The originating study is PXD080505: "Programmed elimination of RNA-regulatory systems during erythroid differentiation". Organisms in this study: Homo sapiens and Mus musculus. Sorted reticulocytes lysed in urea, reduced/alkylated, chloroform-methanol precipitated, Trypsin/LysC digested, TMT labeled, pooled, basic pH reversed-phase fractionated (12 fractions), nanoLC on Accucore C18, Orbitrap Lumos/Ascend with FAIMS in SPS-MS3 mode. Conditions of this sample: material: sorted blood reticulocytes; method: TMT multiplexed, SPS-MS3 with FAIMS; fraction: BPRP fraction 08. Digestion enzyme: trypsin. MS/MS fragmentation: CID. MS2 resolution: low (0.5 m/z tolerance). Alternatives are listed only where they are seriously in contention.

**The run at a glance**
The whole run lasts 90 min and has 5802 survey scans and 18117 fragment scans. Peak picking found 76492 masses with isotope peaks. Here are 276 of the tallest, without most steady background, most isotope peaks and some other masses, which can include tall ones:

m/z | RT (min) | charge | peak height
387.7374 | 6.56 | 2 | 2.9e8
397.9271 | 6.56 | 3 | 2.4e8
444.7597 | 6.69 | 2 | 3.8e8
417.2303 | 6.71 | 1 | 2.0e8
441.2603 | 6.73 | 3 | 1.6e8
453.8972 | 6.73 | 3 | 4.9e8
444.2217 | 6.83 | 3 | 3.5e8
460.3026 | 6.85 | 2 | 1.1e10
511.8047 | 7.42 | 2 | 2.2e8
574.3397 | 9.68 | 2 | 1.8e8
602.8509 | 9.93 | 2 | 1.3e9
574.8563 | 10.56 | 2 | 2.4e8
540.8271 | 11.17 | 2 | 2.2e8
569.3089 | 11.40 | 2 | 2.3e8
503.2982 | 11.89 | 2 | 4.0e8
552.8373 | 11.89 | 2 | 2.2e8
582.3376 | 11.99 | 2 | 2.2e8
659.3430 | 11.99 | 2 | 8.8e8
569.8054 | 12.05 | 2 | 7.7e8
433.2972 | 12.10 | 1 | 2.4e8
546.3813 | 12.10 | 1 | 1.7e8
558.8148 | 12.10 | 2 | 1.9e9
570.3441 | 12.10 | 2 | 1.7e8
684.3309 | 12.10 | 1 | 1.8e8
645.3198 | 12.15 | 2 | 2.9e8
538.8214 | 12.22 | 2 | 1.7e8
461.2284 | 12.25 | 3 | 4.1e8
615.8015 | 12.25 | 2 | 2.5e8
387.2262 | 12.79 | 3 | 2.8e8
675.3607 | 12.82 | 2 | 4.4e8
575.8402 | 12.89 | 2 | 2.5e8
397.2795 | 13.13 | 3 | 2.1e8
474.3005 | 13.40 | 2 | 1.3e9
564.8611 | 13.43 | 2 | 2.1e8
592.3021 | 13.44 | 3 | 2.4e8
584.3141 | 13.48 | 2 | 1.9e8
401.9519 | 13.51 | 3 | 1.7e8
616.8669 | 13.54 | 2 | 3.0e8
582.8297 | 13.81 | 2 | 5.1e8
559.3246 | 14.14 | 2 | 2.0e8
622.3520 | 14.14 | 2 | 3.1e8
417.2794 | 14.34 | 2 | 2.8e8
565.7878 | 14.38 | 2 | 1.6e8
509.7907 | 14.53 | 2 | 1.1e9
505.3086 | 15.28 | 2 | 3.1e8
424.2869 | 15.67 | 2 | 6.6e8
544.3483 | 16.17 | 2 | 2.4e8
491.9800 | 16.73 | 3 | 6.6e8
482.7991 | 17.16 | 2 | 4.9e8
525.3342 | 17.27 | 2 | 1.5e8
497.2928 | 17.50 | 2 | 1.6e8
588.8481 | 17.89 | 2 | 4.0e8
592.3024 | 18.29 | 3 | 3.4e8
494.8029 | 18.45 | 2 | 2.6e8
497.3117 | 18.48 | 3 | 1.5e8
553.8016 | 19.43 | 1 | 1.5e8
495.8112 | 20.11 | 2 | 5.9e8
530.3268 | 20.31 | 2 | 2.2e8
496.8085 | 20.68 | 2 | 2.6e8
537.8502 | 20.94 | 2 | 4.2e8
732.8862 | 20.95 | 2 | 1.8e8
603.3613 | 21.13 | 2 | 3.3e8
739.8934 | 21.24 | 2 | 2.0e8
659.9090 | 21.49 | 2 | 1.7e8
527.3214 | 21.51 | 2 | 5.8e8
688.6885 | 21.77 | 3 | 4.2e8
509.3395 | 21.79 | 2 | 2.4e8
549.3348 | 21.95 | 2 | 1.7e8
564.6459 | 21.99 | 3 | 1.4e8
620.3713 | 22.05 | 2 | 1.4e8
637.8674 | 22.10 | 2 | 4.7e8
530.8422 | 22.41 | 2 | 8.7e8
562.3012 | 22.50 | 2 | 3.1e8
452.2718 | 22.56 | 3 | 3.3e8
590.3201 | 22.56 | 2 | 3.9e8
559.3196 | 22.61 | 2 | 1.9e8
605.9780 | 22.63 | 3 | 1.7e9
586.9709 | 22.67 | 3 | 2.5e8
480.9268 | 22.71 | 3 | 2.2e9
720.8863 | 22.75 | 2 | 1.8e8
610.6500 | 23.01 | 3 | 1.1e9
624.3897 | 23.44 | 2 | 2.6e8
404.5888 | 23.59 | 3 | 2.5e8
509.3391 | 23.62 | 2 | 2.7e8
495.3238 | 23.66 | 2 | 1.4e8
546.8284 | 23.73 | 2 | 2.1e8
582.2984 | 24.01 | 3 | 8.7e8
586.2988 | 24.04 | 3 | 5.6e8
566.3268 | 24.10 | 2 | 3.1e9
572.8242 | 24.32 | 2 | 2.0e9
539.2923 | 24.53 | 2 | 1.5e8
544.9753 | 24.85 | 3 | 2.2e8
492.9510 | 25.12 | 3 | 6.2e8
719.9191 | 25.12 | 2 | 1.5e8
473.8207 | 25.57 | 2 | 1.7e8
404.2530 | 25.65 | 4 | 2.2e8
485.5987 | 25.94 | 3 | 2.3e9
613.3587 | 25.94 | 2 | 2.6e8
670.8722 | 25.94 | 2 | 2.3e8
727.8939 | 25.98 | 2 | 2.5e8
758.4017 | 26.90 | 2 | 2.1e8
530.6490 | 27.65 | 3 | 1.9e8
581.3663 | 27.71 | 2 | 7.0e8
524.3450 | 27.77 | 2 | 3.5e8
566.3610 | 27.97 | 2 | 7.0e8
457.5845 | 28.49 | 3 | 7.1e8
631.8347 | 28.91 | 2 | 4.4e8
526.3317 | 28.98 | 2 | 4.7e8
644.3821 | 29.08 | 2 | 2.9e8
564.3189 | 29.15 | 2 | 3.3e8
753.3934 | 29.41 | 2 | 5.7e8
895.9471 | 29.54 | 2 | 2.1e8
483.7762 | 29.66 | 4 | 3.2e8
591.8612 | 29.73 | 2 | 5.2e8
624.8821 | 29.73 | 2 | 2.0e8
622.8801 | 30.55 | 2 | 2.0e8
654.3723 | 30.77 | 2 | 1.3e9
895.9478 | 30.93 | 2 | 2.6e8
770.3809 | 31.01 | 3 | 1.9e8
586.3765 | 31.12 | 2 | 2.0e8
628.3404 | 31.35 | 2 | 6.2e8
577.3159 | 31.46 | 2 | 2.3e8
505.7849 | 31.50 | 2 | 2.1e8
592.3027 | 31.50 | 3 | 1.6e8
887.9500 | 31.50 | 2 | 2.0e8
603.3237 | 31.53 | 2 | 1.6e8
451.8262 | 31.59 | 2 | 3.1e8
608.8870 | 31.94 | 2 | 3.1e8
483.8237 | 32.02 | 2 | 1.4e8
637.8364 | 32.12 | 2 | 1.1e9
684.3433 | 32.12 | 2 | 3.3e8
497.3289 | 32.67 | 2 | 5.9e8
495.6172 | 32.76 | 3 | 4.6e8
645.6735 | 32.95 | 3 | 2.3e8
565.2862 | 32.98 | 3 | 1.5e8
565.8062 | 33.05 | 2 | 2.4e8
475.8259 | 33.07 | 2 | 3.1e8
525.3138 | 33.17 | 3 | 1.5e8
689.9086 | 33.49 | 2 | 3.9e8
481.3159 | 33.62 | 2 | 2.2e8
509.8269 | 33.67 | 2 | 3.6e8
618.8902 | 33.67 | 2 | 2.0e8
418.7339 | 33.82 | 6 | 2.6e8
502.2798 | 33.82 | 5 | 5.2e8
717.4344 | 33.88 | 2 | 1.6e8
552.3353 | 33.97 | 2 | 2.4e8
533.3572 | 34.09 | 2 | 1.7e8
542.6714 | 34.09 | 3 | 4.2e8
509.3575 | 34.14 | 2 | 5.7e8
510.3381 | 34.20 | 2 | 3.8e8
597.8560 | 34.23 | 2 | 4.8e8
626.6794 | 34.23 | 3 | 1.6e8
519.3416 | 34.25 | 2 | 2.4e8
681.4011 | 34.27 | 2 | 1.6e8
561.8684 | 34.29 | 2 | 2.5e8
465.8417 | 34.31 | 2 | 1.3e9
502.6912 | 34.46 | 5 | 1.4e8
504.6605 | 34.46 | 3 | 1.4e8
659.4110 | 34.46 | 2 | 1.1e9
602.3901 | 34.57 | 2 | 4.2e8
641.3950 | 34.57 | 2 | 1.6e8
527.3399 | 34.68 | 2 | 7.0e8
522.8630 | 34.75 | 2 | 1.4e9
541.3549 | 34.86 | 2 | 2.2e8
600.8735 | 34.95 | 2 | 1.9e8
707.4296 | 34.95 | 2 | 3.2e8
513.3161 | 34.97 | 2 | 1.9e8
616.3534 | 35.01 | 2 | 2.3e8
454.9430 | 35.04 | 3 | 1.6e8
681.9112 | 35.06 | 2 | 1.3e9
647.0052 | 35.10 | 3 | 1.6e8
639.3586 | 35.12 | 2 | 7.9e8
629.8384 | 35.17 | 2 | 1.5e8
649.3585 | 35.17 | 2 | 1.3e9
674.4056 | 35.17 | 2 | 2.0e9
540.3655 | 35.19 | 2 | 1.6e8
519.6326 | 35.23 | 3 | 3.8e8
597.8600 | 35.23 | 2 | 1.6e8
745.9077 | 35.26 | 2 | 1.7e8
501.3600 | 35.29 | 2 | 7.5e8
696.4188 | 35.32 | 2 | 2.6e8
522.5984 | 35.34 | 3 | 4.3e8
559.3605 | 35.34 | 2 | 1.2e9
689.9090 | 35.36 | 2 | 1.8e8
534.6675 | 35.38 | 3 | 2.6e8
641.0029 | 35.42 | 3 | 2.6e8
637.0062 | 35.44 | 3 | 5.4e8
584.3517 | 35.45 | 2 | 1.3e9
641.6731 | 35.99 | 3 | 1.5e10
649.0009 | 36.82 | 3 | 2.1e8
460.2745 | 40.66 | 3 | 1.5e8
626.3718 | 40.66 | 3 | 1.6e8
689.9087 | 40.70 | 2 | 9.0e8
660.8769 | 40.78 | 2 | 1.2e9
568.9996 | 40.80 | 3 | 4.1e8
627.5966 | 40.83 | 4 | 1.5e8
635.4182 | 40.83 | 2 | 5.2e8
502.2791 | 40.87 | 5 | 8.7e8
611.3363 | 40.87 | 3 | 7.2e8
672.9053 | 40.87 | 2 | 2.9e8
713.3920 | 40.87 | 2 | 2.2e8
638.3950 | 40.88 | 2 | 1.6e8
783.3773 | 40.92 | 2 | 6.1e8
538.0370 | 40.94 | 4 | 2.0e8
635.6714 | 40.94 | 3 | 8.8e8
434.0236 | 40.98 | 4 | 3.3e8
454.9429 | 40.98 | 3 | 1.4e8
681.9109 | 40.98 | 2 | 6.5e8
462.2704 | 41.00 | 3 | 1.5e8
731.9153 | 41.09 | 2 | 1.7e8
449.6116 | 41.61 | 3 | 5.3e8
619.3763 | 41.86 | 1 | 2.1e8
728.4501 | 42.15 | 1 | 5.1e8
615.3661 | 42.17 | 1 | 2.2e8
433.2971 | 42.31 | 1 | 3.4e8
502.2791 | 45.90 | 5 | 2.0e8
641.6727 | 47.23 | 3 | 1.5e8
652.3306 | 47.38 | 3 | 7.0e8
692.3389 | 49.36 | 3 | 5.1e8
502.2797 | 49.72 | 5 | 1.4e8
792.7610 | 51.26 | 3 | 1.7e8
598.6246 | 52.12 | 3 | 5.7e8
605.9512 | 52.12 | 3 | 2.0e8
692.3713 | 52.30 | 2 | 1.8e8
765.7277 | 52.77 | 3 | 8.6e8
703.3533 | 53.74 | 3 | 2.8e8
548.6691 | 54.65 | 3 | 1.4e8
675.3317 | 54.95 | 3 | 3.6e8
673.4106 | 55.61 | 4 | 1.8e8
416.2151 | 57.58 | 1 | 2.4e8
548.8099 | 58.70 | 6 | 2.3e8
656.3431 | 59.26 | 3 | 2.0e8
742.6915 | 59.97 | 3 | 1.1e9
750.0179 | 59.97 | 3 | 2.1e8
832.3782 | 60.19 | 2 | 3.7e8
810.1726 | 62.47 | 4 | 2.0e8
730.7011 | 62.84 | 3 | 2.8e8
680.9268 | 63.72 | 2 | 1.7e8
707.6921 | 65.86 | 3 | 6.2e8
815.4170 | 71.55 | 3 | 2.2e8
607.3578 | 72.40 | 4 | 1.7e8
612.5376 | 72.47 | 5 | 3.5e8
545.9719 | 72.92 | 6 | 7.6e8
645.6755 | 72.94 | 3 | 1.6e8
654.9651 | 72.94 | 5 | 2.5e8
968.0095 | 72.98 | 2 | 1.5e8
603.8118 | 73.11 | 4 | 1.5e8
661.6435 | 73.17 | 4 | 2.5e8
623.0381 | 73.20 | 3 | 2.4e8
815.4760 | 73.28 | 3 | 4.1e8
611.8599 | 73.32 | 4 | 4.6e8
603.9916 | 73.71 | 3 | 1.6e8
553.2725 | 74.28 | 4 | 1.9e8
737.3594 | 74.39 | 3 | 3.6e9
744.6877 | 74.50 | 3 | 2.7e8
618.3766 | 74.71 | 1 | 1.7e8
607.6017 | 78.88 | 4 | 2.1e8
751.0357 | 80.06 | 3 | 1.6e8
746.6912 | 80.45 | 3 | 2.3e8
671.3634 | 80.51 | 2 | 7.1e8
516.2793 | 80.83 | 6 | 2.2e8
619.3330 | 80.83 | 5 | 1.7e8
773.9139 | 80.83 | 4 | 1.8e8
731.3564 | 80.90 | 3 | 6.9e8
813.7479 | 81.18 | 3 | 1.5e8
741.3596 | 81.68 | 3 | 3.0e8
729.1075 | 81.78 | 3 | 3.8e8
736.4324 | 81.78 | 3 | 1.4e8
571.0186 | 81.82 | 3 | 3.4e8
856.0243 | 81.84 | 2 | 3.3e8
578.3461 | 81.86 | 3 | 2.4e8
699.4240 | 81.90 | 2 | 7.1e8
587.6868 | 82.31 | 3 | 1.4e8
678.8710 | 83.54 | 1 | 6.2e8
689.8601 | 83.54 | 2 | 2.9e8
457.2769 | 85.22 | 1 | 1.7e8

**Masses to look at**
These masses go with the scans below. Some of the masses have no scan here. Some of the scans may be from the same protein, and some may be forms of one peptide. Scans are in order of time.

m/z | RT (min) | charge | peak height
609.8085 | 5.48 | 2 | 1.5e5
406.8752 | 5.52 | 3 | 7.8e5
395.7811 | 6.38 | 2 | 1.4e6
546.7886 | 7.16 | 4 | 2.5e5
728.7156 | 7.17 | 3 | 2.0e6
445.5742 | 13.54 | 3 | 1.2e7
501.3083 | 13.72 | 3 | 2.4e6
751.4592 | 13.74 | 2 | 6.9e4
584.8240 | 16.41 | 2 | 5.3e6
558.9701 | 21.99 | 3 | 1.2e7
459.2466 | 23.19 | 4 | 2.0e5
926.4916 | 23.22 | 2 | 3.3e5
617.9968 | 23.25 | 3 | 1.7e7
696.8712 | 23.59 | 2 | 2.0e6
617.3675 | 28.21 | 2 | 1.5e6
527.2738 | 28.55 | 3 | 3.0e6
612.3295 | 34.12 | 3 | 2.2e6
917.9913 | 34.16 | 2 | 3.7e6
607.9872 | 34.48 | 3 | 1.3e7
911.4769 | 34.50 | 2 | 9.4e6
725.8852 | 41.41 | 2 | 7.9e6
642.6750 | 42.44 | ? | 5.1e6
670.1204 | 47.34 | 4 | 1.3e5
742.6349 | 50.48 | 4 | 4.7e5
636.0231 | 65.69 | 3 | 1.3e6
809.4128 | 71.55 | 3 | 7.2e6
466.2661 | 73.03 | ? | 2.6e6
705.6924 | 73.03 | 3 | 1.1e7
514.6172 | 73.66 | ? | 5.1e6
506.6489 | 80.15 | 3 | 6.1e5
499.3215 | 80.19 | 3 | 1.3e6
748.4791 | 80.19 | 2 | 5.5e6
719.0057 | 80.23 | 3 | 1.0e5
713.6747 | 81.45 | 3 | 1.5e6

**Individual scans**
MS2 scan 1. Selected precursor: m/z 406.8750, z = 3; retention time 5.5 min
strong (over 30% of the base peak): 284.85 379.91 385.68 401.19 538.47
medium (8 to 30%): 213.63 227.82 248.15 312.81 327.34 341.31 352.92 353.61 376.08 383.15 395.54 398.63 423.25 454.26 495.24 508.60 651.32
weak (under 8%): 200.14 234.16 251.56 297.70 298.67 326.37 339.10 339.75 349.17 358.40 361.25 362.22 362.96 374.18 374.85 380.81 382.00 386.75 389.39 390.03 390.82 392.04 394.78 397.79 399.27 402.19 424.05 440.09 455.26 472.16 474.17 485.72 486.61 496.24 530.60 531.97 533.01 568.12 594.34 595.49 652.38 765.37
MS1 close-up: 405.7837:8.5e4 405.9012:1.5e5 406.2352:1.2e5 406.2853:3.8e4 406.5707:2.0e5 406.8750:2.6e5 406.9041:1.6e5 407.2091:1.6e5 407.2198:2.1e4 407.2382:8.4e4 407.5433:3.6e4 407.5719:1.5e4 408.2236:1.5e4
Fragment annotation: y3 +M(ox)TR at 423.25, y4 +D at 538.47, y5 +L at 651.32, y6 +N at 765.37, y6^2+ at 383.15, b2 +(tmt)-SH at 454.26, b2^2+ at 227.82, b3^2+ +N at 284.85, b4^2+ +L at 341.31, b5^2+ +D at 398.63, precursor-18^3+ at 401.19, b2 13C at 455.26, y5 13C at 652.38
Putative peptide: (tmt)-SHNLDM(ox)TR - 0.90
Source protein: Cathepsin E (Ctse, P70269)

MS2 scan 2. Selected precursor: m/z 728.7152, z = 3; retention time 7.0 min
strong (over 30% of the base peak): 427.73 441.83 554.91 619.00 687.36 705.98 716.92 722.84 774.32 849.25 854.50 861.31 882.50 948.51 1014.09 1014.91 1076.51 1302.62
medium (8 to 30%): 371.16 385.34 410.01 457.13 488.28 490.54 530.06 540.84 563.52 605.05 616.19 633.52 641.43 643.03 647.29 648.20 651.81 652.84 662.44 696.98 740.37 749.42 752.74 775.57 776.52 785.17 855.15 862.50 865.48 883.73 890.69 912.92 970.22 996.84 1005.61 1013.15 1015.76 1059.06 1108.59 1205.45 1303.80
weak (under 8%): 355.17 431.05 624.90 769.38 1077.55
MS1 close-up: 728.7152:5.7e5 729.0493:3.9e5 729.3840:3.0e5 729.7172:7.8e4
Fragment annotation: y4 at 488.28, y5 +Q at 616.19, y6 +A at 687.36, y7 +S at 774.32, y8 +S at 861.31, y8^2+ at 431.05, y9 +S at 948.51, y10 +Q at 1076.51, y11 +E at 1205.45, y12 +P at 1302.62, y12^2+ at 651.81, b4 at 641.43, b5 +Q at 769.38, b5^2+ at 385.34, b6 +L at 882.50, b6^2+ at 441.83, b7^2+ +P at 490.54, b8 +E at 1108.59, b8^2+ at 554.91, b9^2+ +Q at 619.00, b10^2+ +S at 662.44, b11^2+ +S at 705.98, b12^2+ +S at 749.42, b13^2+ +A at 785.17, b14^2+ +Q at 849.25, b15^2+ +Q at 912.92, b16^2+ +N at 970.22, b17^2+ +A at 1005.61, b6-17 at 865.48, b11-18^2+ at 696.98, b12-18^2+ at 740.37, precursor-18^3+ at 722.84, y8 13C at 862.50, y10 13C at 1077.55, y12 13C at 1303.80
Putative peptide: (tmt)-ARPSQLPEQSSSAQQNAR - 0.99
Source protein: a variant or close relative of Kinesin-like protein KIF2A (Kif2a, P28740)

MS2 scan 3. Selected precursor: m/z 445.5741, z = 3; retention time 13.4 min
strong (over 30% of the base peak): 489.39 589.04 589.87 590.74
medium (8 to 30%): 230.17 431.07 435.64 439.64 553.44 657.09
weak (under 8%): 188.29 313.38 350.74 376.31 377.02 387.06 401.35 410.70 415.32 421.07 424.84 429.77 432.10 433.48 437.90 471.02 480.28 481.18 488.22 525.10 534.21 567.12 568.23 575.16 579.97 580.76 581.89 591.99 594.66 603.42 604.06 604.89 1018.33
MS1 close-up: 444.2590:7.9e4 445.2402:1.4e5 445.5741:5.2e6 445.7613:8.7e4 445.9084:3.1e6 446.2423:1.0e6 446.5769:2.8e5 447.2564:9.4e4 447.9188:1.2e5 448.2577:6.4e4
Fragment annotation: none
Putative peptide: unknown

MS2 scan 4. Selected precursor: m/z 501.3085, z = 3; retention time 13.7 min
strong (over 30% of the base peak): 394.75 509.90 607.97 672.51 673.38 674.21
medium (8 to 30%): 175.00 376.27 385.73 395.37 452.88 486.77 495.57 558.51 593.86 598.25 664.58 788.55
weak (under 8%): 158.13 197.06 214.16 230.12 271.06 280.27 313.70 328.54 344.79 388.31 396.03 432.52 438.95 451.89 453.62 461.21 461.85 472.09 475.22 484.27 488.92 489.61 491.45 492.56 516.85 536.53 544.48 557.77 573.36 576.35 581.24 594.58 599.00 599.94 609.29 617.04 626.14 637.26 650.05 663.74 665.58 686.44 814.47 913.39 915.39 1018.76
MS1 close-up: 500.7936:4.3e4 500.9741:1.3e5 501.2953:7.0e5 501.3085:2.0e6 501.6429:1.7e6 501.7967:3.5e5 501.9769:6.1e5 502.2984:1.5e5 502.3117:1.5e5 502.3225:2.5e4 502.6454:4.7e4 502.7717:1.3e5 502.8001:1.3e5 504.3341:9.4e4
Fragment annotation: y1 +R at 175.00, y4 +PVI at 484.27, y5 +N at 598.25, y7 +SE at 814.47, y8 +T at 915.39, b2^2+ +(tmt)-K(tmt)T at 344.79, b3^2+ +S at 388.31, b4^2+ +E at 452.88, b5^2+ +N at 509.90, b6^2+ +P at 558.51, b7^2+ +V at 607.97, b8^2+ +I at 664.58, y2-17 at 271.06, precursor-18^3+ at 495.57
Putative peptide: (tmt)-K(tmt)TSENPVIR - 0.99
Source protein: BMP-2-inducible protein kinase (Bmp2k, Q91Z96)

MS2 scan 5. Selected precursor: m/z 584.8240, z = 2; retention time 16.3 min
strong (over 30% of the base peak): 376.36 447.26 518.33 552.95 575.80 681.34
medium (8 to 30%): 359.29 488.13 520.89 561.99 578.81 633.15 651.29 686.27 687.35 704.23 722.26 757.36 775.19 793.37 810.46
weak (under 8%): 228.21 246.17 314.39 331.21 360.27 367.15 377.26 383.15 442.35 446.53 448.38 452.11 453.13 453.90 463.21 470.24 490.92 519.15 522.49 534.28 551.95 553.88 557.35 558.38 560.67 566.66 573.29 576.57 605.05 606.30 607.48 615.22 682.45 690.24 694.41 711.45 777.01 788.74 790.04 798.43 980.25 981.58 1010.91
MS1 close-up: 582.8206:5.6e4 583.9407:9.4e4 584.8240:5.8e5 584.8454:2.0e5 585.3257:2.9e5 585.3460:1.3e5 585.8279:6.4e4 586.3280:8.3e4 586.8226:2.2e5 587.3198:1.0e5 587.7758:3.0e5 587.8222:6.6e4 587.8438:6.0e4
Fragment annotation: y1 +K(tmt) at 376.36, y2 +A at 447.26, y3 +A at 518.33, y4 +Y at 681.34, y5 +E at 810.46, b3 +STG at 246.17, b5 +LE at 488.13, b6 +Y at 651.29, b7 +A at 722.26, b8 +A at 793.37, b3-18 at 228.21, b5-18 at 470.24, b7-18 at 704.23, a4 at 331.21, b4 or y1-17 at 359.29, precursor-18^2+ at 575.80, y1 13C at 377.26, y2 13C at 448.38, y3 13C at 519.15, y4 13C at 682.45
Putative peptide: STGLEYAAK(tmt) - 0.99
Source protein: Death-associated protein kinase 2 (Dapk2, Q8VDF3)

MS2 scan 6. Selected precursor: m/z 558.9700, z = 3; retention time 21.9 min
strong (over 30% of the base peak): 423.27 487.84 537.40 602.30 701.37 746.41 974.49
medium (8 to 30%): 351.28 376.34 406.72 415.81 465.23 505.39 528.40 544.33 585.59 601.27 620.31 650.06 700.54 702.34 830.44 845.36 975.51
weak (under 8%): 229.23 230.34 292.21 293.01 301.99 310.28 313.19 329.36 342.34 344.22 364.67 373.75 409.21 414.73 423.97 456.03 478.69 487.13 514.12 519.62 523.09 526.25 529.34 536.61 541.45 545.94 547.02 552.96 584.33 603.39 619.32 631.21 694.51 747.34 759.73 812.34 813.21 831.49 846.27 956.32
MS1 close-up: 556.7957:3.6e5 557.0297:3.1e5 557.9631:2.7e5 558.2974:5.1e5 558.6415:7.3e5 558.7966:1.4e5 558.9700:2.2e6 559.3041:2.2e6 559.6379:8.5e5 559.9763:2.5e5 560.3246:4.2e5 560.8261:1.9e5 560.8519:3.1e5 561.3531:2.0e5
Fragment annotation: none
Putative peptide: not identified

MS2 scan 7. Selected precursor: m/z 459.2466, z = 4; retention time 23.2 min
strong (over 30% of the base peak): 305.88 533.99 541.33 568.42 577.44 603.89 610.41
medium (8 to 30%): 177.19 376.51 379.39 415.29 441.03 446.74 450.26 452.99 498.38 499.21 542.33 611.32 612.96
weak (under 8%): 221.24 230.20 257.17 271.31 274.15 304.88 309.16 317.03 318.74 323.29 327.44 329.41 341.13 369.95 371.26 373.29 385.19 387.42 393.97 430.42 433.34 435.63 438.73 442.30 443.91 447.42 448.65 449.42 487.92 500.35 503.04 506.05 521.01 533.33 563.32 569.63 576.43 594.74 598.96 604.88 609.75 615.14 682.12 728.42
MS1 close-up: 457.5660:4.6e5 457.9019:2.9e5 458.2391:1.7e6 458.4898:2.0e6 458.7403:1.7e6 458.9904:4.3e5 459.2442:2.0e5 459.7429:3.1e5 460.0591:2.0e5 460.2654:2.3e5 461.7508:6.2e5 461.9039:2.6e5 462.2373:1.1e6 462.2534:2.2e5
Fragment annotation: y2 +VR at 274.15, y3 +V at 373.29, y4 +G at 430.42, y6 +PT(-h2o) at 610.41, y6^2+ at 305.88, b2 +(tmt)-VI at 442.30, b6^2+ at 441.03, b7^2+ +D at 498.38, b8^2+ +A at 533.99, b9^2+ +S at 577.44, b10^2+ +A at 612.96, b9-18^2+ at 568.42, b10-18^2+ at 603.89, b5^2+ or y8-17^2+ at 376.51, y6 13C at 611.32
Putative peptide: (tmt)-VIGHDEDASAPT(-h2o)GVVR - 0.85 or none of these - 0.15
Source protein: Immunity-related GTPase family M protein 1 (Irgm1, Q60766)

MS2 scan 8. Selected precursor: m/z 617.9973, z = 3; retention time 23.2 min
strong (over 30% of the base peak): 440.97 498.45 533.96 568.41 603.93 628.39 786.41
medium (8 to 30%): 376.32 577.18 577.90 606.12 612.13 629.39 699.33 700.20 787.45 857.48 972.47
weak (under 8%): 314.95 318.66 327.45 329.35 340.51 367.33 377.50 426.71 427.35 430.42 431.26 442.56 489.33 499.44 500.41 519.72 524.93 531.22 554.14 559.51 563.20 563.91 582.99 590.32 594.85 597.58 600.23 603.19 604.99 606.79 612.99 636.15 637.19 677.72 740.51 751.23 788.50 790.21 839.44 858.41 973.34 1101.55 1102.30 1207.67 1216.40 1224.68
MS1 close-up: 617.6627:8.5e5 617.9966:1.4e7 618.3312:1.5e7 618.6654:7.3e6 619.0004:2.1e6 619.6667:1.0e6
Compared with scan 7, the neutral mass is about 18.01 Da heavier. Recurring here: scan 7's b6^2+, b7^2+, b8^2+ and b9^2+. Shifted by that mass: that scan's y6 to 628.39.
Fragment annotation: y5 at 531.22, y6 +P at 628.39, y7 +A at 699.33, y8 +S at 786.41, y9 +A at 857.48, y10 +D at 972.47, y11 +E at 1101.55, b1 +(tmt)-V at 329.35, b4^2+ +IGH at 318.66, b5^2+ +D at 376.32, b6^2+ +E at 440.97, b7^2+ +D at 498.45, b8^2+ +A at 533.96, b9^2+ +S at 577.18, b9-18^2+ at 568.41, b10-18^2+ at 603.93, precursor-18^3+ at 612.13, y6 13C at 629.39, y7 13C at 700.20, y8 13C at 787.45, y9 13C at 858.41
Putative peptide: (tmt)-VIGHDEDASAPTGVVR - 0.99
Source protein: Immunity-related GTPase family M protein 1 (Irgm1, Q60766)

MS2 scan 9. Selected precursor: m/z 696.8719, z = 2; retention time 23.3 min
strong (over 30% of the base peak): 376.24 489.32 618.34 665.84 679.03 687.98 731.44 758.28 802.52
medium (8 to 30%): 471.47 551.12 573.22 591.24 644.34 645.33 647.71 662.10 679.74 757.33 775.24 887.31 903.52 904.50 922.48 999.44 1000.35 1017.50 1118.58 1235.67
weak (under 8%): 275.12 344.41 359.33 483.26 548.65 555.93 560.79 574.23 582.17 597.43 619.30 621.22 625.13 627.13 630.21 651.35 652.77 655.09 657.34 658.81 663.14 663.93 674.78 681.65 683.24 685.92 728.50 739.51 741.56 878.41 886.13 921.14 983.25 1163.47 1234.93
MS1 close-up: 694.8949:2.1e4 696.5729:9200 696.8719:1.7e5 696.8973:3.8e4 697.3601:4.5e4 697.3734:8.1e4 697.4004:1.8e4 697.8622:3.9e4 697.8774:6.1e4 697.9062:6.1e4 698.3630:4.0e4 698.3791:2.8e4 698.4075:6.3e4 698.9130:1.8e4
Fragment annotation: y1 +K(tmt) at 376.24, y2 +L at 489.32, y3 +E at 618.34, y4 +I at 731.44, y5 +A at 802.52, y6 +T at 903.52, y8 +TN at 1118.58, b2 +C(cam)N at 275.12, b5 +TNT at 591.24, b6 +A at 662.10, b7 +I at 775.24, b5-18 at 573.22, b6-18 at 644.34, b7-18 at 757.33, b7-17 at 758.28, b8-17 at 887.31, b9-18 at 999.44, b9-17 at 1000.35, y7 or b9 at 1017.50, precursor-18^2+ at 687.98, y3 13C at 619.30, b6 13C at 663.14
Putative peptide: C(cam)NTNTAIELK(tmt) - 0.99
Source protein: Histone acetyltransferase type B catalytic subunit (Hat1, Q8BY71)

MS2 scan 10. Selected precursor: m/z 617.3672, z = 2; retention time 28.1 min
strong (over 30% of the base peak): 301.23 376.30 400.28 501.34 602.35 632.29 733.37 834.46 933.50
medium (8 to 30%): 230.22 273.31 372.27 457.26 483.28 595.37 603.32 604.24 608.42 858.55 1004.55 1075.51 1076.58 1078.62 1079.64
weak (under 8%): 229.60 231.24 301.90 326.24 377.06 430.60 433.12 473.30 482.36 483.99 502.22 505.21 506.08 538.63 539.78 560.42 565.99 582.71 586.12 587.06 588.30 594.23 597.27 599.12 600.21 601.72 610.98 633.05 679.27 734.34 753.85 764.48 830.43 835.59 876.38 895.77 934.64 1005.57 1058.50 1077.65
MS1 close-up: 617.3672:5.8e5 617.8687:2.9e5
Fragment annotation: y1 +K(tmt) at 376.30, y2 +E at 505.21, y3 +P at 602.35, y4 +M at 733.37, y5 +T at 834.46, y6 +V at 933.50, b1 +(tmt)-A at 301.23, b2 +V at 400.28, b3 +T at 501.34, b4 +M at 632.29, b6 +PE at 858.55, b3-18 at 483.28, a1 at 273.31, a2 at 372.27, a3 at 473.30, a6 at 830.43, precursor-18^2+ at 608.42, b3 13C at 502.22, y3 13C at 603.32, y4 13C at 734.34, y5 13C at 835.59, y6 13C at 934.64
Putative peptide: (tmt)-AVTMPEK(tmt) - 0.99
Source protein: F-box only protein 7 (Fbxo7, Q3U7U3)

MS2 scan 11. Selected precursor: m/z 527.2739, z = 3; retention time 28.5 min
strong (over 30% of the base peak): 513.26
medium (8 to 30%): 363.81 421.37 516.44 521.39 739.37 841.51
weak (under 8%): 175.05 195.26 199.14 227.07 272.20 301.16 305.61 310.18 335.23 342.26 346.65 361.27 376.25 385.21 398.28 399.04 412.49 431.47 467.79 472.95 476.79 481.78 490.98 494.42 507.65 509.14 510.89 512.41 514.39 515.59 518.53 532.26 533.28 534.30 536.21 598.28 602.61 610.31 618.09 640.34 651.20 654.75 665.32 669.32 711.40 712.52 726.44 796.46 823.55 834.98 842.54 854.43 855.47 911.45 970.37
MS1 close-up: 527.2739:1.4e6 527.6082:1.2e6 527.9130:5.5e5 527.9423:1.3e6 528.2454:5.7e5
Fragment annotation: y2 +PR at 272.20, y3 +L at 385.21, y4 +F at 532.26, y5 +H at 669.32, y5^2+ at 335.23, y6 +G at 726.44, y6^2+ at 363.81, y7 +N(deam) at 841.51, y7^2+ at 421.37, y9^2+ +PE at 534.30, b1 +(tmt)-A at 301.16, b2 +P at 398.28, b3 +D at 513.26, b4 +P at 610.31, b5 +E at 739.37, b6 +N(deam) at 854.43, b7 +G at 911.45, b9^2+ +HF at 598.28, b10^2+ +L at 654.75, b8-17^2+ at 516.44, precursor-18^3+ at 521.39, y4 13C at 533.28, y7 13C at 842.54, b6 13C at 855.47
Putative peptide: (tmt)-APDPEN(deam)GHFLPR - 0.99
Source protein: Sesquipedalian-2 (Pheta2, Q14B98)

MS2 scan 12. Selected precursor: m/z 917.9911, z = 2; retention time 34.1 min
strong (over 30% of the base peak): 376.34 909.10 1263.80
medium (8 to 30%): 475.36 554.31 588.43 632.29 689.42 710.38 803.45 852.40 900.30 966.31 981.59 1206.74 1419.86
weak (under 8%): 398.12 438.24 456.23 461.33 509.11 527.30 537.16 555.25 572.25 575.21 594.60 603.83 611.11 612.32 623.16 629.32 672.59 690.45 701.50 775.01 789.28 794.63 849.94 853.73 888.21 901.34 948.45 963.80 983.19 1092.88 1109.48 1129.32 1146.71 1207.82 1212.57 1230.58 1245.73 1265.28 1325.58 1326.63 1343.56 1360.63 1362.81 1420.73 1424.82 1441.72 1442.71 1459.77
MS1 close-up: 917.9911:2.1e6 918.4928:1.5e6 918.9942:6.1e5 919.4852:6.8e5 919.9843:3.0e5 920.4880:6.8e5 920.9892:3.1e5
Fragment annotation: y1 +K(tmt) at 376.34, y2 +V at 475.36, y3 +L at 588.43, y4 +T at 689.42, y5 +Y at 852.40, y6 +E at 981.59, y8 +PQ at 1206.74, y8^2+ at 603.83, y9 +G at 1263.80, y9^2+ at 632.29, y10 +V at 1362.81, y11 +G at 1419.86, y11^2+ at 710.38, y12^2+ +E at 775.01, y13^2+ +G at 803.45, b6 at 572.25, b7 +G at 629.32, b13 at 1360.63, b14 +V at 1459.77, y9-18 at 1245.73, b4-18 at 398.12, b5-17 at 456.23, b6-18 at 554.31, b7-17 at 612.32, b10-17 at 966.31, b12-17 at 1230.58, b13-17 at 1343.56, b14-18 at 1441.72, b14-17 at 1442.71, precursor-18^2+ at 909.10, y4 13C at 690.45, y8 13C at 1207.82, y11 13C at 1420.73
Putative peptide: QTGEGVGPQEYTLVK(tmt) - 0.99
Source protein: Leucine--tRNA ligase, cytoplasmic (Lars1, Q8BMJ2)

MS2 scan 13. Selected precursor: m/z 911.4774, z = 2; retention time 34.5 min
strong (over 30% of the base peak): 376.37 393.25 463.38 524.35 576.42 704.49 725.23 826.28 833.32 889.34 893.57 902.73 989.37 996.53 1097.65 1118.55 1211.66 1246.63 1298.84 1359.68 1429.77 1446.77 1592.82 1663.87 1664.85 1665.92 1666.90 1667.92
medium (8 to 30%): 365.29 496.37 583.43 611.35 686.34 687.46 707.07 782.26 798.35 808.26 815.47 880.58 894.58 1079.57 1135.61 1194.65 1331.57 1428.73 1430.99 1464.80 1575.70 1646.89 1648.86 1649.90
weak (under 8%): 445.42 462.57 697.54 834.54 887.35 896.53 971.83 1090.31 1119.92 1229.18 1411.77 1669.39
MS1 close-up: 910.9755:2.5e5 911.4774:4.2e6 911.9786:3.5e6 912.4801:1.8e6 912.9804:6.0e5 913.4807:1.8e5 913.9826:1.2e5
Fragment annotation: y1 +K(tmt) at 376.37, y2 +S at 463.38, y3 +L at 576.42, y4 +Q at 704.49, y6 +YE at 996.53, y7 +T at 1097.65, y8 +N at 1211.66, y9 +S at 1298.84, y10 +M at 1429.77, b1 +(tmt)-Y at 393.25, b2 +M at 524.35, b3 +S at 611.35, b6 +NTY at 989.37, b7 +E at 1118.55, b8 +Q at 1246.63, b9 +L at 1359.68, b10 +S at 1446.77, y2-18 at 445.42, y4-17 at 687.46, y5-18 at 815.47, y7-18 at 1079.57, y8-17 at 1194.65, y10-18 at 1411.77, b10-18 at 1428.73, a1 at 365.29, a2 at 496.37, a3 at 583.43, a4 at 697.54, precursor-18^2+ at 902.73
Putative peptide: (tmt)-YMSNTYEQLSK(tmt) - 0.99
Source protein: Ubiquitin carboxyl-terminal hydrolase 4 (Usp4, P35123)

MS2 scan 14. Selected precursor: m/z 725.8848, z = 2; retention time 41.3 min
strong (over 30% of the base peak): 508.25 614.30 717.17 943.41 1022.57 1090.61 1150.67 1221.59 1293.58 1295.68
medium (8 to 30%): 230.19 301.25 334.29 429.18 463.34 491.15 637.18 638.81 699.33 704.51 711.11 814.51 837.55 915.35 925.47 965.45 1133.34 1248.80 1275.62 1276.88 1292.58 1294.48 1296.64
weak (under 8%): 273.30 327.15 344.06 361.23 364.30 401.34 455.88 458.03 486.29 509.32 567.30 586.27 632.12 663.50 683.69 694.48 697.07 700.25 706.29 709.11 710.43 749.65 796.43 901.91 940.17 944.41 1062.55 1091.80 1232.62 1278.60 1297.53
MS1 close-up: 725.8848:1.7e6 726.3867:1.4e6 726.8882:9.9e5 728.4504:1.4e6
Fragment annotation: y2 +WR at 361.23, y3 +F at 508.25, y4 +E at 637.18, y6 +LS at 837.55, y7 +Q at 965.45, y8 +G at 1022.57, y9 +Q at 1150.67, b1 +(tmt)-A at 301.25, b2 +Q at 429.18, b3 +G at 486.29, b4 +Q at 614.30, b6 +LS at 814.51, b7 +E at 943.41, b8 +F at 1090.61, b9 +W at 1276.88, y3-17 at 491.15, y5-18 at 706.29, b5-17 at 710.43, b6-18 at 796.43, b7-18 at 925.47, a1 at 273.30, a2 at 401.34, a4 at 586.27, a8 at 1062.55, precursor-18^2+ at 717.17, y3 13C at 509.32, b7 13C at 944.41, b8 13C at 1091.80
Putative peptide: (tmt)-AQGQLSEFWR - 0.99
Source protein: Cathepsin E (Ctse, P70269)

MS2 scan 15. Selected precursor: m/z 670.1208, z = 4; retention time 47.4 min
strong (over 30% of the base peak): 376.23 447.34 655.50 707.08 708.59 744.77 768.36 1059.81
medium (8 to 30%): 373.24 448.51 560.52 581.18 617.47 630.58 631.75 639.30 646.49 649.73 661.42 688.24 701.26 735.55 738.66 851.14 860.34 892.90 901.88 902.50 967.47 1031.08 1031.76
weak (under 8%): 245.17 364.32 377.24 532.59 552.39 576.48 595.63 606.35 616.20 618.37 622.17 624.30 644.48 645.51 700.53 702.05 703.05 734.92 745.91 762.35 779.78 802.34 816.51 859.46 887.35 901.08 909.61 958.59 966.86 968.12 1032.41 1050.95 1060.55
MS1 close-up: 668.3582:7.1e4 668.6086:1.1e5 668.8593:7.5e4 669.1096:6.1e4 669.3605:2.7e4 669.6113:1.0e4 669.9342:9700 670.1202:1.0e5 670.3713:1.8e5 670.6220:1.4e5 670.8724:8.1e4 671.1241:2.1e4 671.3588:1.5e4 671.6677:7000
Fragment annotation: y1 +K(tmt) at 376.23, y2 +A at 447.34, y3 +L at 560.52, y4 +G at 617.47, y5^2+ +Q at 373.24, y16^3+ at 649.73, b4 at 644.48, b10^2+ at 630.58, b11^2+ +R at 708.59, b14^2+ +PST at 851.14, b15^2+ +T at 901.88, b16^2+ +M at 967.47, b17^2+ +Q at 1031.08, b18^2+ +G at 1059.81, y8-18 at 1060.55, b15-18^2+ or b15-17^2+ at 892.90, y1 13C at 377.24, y2 13C at 448.51, y4 13C at 618.37
Putative peptide: (tmt)-TITVSQDEGVRPSTTMQGLAK(tmt) - 0.99
Source protein: 3-ketoacyl-CoA thiolase A, peroxisomal (Acaa1a, Q921H8) (or a close relative)

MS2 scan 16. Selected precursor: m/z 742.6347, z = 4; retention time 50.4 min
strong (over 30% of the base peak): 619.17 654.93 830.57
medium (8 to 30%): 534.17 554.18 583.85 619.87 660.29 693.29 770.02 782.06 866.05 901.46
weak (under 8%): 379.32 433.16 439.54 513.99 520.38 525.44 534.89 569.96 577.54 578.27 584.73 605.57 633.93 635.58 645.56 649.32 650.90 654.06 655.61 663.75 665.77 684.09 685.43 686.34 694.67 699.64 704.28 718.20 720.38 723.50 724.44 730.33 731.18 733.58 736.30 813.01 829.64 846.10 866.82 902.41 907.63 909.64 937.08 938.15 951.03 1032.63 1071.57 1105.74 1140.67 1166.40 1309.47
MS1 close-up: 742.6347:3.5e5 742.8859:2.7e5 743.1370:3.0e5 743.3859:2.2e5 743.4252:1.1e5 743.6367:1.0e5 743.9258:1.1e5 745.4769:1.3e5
Fragment annotation: y2 +GK(tmt) at 433.16, y7^2+ at 513.99, y12^2+ at 782.06, y13^2+ +P at 830.57, y13^3+ at 554.18, y14^2+ +A at 866.05, y15^2+ +A at 901.46, y16^2+ +V at 951.03, y19^3+ +PFY at 770.02, b4 at 660.29, b8^2+ at 583.85, b9^2+ +A at 619.17, b10^2+ +A at 654.93, y3 or b7^2+ at 534.17
Putative peptide: (tmt)-HHGVPFYVAAPSSSC(cam)DLHLETGK(tmt) - 0.99
Source protein: Methylthioribose-1-phosphate isomerase (Mri1, Q9CQT1)

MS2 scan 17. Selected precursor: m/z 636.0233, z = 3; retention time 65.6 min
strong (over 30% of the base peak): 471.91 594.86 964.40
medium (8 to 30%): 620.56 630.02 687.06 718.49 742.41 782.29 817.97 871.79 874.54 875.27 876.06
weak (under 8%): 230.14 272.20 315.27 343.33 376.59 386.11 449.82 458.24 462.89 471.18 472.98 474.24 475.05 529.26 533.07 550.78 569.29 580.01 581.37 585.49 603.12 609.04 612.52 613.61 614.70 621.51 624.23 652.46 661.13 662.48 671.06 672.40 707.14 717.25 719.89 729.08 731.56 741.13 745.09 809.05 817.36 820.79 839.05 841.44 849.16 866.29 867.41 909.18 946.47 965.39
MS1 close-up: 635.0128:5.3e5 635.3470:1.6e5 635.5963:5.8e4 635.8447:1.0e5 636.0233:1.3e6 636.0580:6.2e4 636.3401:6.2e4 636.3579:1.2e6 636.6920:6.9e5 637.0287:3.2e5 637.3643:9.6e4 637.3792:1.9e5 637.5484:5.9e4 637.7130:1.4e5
Fragment annotation: y2 +PR at 272.20, y4 +IK(tmt) at 742.41, y5 +V at 841.44, y6^2+ +T at 471.91, y8^2+ +MD at 594.86, y9^2+ +D at 652.46, y11^2+ +ME at 782.29, b1 +(tmt)-L at 343.33, b2 +M at 474.24, b4 +ED at 718.49, b6 +MD at 964.40, b10^2+ at 817.97, precursor-18^3+ at 630.02, b6 13C at 965.39
Putative peptide: (tmt)-LMEDMDTVIK(tmt)PR - 0.99
Source protein: Calmodulin-regulated spectrin-associated protein 2 (Camsap2, Q8C1B1)

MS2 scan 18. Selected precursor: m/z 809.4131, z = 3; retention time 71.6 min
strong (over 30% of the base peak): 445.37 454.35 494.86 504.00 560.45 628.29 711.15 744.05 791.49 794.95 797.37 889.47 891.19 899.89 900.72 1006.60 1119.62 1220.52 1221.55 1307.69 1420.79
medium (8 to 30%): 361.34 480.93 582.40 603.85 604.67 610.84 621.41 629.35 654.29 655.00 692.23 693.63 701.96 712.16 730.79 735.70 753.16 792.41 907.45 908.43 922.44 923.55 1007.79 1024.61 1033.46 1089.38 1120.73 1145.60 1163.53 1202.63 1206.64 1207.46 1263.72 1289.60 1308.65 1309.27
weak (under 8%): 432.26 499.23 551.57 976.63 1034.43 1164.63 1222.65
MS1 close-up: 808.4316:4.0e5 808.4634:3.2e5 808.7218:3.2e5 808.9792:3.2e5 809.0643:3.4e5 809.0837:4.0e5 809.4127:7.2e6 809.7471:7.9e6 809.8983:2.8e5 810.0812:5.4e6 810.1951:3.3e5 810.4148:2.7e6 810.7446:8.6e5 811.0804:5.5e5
Fragment annotation: y3 +ADR at 361.34, y6 +PGI at 628.29, y7 +Y at 791.49, y8 +M at 922.44, y11 +GT(-h2o)T at 1163.53, y11^2+ at 582.40, y12 +G at 1220.52, y12^2+ at 610.84, y13 +S at 1307.69, y13^2+ at 654.29, y14 +L at 1420.79, y14^2+ at 711.15, b3 +(tmt)-DLY at 621.41, b4 +A at 692.23, b6 +NT at 907.45, b7 +V at 1006.60, b8 +L at 1119.62, b9 +S at 1206.64, b10 +G at 1263.72, b13^2+ +GT(-h2o)T at 753.16, b15^2+ +MY at 899.89, b18^2+ +PGI at 1033.46, y11-18 at 1145.60, y12-18 at 1202.63, b6-18 at 889.47, b12-18^2+ at 693.63, b13-18^2+ at 744.05, b15-18^2+ at 891.19, b18-18^2+ at 1024.61, y6 13C at 629.35, y7 13C at 792.41, b6 13C at 908.43, y8 13C at 923.55, b7 13C at 1007.79, b8 13C at 1120.73, y11 13C at 1164.63, b9 13C at 1207.46, y13 13C at 1308.65
Putative peptide: (tmt)-DLYANTVLSGGT(-h2o)TMYPGIADR - 0.40 or (tmt)-DLYANTVLSGGTT(-h2o)MYPGIADR - 0.25 or (tmt)-DLYANTVLSGGTT(-h2o)MYPGLADR - 0.25
Source protein: Actin, cytoplasmic 2 (Actg1, P63260) (or a close relative)

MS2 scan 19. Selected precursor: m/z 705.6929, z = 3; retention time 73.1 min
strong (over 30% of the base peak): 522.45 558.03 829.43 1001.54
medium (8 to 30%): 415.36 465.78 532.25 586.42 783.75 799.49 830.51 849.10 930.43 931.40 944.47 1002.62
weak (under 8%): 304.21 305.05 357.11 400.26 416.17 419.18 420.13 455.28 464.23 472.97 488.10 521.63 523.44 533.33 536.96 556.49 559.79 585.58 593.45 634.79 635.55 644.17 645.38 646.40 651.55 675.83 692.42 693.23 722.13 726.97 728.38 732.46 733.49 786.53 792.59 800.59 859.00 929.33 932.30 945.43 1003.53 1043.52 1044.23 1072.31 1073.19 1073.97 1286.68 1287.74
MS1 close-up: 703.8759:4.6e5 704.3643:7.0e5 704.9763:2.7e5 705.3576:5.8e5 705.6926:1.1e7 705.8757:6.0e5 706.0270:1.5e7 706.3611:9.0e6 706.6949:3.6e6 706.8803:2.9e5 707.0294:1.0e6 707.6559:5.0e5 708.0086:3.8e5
Fragment annotation: none
Putative peptide: unidentified

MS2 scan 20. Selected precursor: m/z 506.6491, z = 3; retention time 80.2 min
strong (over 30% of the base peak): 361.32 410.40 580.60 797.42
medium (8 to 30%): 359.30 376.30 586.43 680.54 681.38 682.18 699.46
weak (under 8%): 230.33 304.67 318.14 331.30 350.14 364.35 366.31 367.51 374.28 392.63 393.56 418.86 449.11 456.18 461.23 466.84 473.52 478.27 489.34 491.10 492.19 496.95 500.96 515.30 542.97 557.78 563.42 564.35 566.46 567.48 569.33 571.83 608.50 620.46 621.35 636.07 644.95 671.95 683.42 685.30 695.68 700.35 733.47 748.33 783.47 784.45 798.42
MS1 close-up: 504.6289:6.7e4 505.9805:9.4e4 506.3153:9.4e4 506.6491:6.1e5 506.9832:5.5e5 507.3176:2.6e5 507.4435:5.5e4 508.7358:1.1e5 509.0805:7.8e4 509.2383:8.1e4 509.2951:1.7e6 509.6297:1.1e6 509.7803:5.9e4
Fragment annotation: y1 +K(tmt) at 376.30, y3 +PL at 586.43, y4 +L at 699.46, y5^2+ +D(na) at 418.86, y8^2+ +PIL at 580.60, b5^2+ at 410.40, a1 at 331.30, b1 or y1-17 at 359.30, y4 13C at 700.35
Putative peptide: (tmt)-EPILDLPLK(tmt) and a sodium ion in place of a proton (+21.982 Da), position not fixed by the fragments - 0.90
Source protein: Type II inositol 1,4,5-trisphosphate 5-phosphatase (Inpp5b, Q8K337)

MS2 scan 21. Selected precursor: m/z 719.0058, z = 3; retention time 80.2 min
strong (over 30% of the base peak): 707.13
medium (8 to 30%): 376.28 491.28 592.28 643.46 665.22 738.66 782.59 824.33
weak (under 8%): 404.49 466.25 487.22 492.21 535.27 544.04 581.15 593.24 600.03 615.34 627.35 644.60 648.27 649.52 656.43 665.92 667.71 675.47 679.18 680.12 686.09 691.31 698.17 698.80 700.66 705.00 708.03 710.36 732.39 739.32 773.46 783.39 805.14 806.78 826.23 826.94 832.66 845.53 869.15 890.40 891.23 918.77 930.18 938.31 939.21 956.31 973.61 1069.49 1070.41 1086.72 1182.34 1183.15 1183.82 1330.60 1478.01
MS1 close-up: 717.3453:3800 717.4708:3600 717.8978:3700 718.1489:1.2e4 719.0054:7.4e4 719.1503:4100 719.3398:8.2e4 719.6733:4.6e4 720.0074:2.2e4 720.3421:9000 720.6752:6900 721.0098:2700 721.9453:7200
Fragment annotation: y1 +K(tmt) at 376.28, y2 +D at 491.28, y3 +T at 592.28, y6 +M(ox)FS at 973.61, y7 +I at 1086.72, y10^2+ +GNI at 686.09, y13^2+ +DFG at 845.53, b4 at 466.25, b5 +D at 581.15, b9 at 956.31, b12^2+ +IIM(ox) at 665.22, b13^2+ +F at 738.66, b14^2+ +S at 782.59, b16^2+ +TD at 890.40, b8-18 or b15-18^2+ at 824.33, y2 13C at 492.21, y3 13C at 593.24
Putative peptide: TC(cam)GFDFGGNIIM(ox)FSTDK(tmt) - 0.99
Source protein: Eukaryotic translation initiation factor 3 subunit I (Eif3i, Q9QZD9)

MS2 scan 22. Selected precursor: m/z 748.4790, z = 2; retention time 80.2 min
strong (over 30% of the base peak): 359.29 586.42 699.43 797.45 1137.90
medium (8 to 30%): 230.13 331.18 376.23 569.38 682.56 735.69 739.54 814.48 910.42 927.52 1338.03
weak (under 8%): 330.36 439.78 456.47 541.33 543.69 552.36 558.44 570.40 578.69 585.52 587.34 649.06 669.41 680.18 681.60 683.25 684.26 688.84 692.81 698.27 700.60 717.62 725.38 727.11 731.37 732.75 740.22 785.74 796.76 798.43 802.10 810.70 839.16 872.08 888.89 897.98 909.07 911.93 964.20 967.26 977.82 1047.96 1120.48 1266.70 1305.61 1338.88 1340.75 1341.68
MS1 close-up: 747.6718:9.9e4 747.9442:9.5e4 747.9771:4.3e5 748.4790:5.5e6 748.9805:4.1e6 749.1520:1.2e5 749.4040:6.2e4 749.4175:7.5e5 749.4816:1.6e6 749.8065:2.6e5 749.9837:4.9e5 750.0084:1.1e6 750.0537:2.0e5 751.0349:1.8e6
Relative to scan 20, the neutral mass is about 21.98 Da lighter. Recurring here: that scan's y1, y3 and y4.
Fragment annotation: y1 +K(tmt) at 376.23, y3 +PL at 586.42, y4 +L at 699.43, y5 +D at 814.48, y6 +L at 927.52, y8 +PI at 1137.90, b1 +(tmt)-E at 359.29, b5 at 797.45, b6 +L at 910.42, a1 at 331.18, a3 at 541.33, b4 or y4-17 at 682.56, precursor-18^2+ at 739.54, y3 13C at 587.34, y4 13C at 700.60, b5 13C at 798.43
Putative peptide: (tmt)-EPILDLPLK(tmt) - 0.99
Source protein: Type II inositol 1,4,5-trisphosphate 5-phosphatase (Inpp5b, Q8K337)

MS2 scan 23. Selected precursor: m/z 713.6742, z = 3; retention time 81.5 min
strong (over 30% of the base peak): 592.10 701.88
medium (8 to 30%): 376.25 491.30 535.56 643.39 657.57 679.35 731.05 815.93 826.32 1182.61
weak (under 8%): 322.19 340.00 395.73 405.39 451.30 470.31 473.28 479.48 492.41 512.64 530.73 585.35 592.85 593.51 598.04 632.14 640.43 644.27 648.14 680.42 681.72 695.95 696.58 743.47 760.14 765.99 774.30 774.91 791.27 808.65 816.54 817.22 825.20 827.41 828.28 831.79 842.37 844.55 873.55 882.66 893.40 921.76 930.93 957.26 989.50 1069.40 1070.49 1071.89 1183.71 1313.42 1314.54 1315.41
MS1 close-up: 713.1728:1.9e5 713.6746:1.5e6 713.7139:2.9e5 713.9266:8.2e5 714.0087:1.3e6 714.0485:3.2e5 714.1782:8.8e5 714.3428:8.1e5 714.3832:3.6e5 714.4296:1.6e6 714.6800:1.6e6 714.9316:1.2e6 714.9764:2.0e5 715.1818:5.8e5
Relative to scan 21, the neutral mass is about 15.99 Da lighter. Shared peaks include scan 21's y1 and y2. Shifted by that mass, divided by the ion's charge: scan 21's b12^2+ to 657.57, b13^2+ to 731.05, b14^2+ to 774.30, y6 to 957.26.
Fragment annotation: y1 +K(tmt) at 376.25, y2 +D at 491.30, y4 +ST at 679.35, y5 +F at 826.32, y6 +M at 957.26, b8 at 842.37, b10 +NI at 1069.40, b11 +I at 1182.61, b12 +M at 1313.42, b12^2+ at 657.57, b13^2+ +F at 731.05, b14^2+ +S at 774.30, y2-18 at 473.28, b15-18^2+ at 815.93, b10^2+ or y7^2+ at 535.56, y2 13C at 492.41, y4 13C at 680.42, y5 13C at 827.41, b12 13C at 1314.54
Putative peptide: TC(cam)GFDFGGNIIMFSTDK(tmt) - 0.99
Source protein: Eukaryotic translation initiation factor 3 subunit I (Eif3i, Q9QZD9)

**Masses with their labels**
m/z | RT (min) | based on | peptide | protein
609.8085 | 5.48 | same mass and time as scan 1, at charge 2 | (tmt)-SHNLDM(ox)TR | Ctse
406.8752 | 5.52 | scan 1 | (tmt)-SHNLDM(ox)TR | Ctse
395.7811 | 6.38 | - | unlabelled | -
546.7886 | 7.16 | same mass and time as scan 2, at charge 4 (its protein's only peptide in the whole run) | (tmt)-ARPSQLPEQSSSAQQNAR | a variant or close relative of Kif2a (rests on one peptide)
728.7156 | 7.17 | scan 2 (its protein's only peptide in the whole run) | (tmt)-ARPSQLPEQSSSAQQNAR | a variant or close relative of Kif2a (rests on one peptide)
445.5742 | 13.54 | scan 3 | unlabelled | -
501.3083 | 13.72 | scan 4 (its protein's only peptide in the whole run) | (tmt)-K(tmt)TSENPVIR | Bmp2k (rests on one peptide)
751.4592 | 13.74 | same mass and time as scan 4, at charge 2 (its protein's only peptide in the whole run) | (tmt)-K(tmt)TSENPVIR | Bmp2k (rests on one peptide)
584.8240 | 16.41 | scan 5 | STGLEYAAK(tmt) | Dapk2
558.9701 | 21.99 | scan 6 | unlabelled | -
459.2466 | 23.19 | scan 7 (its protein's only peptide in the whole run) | (tmt)-VIGHDEDASAPT(-h2o)GVVR | Irgm1 (rests on one peptide)
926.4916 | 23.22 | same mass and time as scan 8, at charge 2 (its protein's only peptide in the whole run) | (tmt)-VIGHDEDASAPTGVVR | Irgm1 (rests on one peptide)
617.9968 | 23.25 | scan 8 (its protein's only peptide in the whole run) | (tmt)-VIGHDEDASAPTGVVR | Irgm1 (rests on one peptide)
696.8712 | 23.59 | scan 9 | C(cam)NTNTAIELK(tmt) | Hat1
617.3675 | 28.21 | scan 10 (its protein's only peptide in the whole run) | (tmt)-AVTMPEK(tmt) | Fbxo7 (rests on one peptide)
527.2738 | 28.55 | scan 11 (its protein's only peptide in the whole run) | (tmt)-APDPEN(deam)GHFLPR | Pheta2 (rests on one peptide)
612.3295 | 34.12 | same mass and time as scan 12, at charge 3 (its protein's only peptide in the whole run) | QTGEGVGPQEYTLVK(tmt) | Lars1 (rests on one peptide)
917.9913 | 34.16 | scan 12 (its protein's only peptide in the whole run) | QTGEGVGPQEYTLVK(tmt) | Lars1 (rests on one peptide)
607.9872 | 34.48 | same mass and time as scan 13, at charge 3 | (tmt)-YMSNTYEQLSK(tmt) | Usp4
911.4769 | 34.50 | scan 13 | (tmt)-YMSNTYEQLSK(tmt) | Usp4
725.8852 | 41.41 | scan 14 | (tmt)-AQGQLSEFWR | Ctse
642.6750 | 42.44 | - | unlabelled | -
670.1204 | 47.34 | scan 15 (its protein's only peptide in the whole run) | (tmt)-TITVSQDEGVRPSTTMQGLAK(tmt) | Acaa1a (or a close relative) (rests on one peptide)
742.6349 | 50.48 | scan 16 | (tmt)-HHGVPFYVAAPSSSC(cam)DLHLETGK(tmt) | Mri1
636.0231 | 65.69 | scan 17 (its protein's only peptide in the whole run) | (tmt)-LMEDMDTVIK(tmt)PR | Camsap2 (rests on one peptide)
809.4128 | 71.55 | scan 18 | (tmt)-DLYANTVLSGGT(-h2o)TMYPGIADR (site uncertain) | Actg1 (or a close relative)
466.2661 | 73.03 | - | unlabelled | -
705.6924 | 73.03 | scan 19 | unlabelled | -
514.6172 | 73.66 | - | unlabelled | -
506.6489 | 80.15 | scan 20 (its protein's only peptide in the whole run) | (tmt)-EPILDLPLK(tmt) with a sodium ion in place of a proton (+21.982 Da) (unlocalised) | Inpp5b (rests on one peptide)
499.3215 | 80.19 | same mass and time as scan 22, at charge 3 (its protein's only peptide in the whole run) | (tmt)-EPILDLPLK(tmt) | Inpp5b (rests on one peptide)
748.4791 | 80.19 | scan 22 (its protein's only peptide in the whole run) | (tmt)-EPILDLPLK(tmt) | Inpp5b (rests on one peptide)
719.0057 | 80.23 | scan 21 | TC(cam)GFDFGGNIIM(ox)FSTDK(tmt) | Eif3i
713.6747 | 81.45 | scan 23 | TC(cam)GFDFGGNIIMFSTDK(tmt) | Eif3i

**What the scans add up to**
- Scans 1 and 14: 2 peptides of Cathepsin E (Ctse, P70269). These scans cover residues 39-56 of its 397 residues.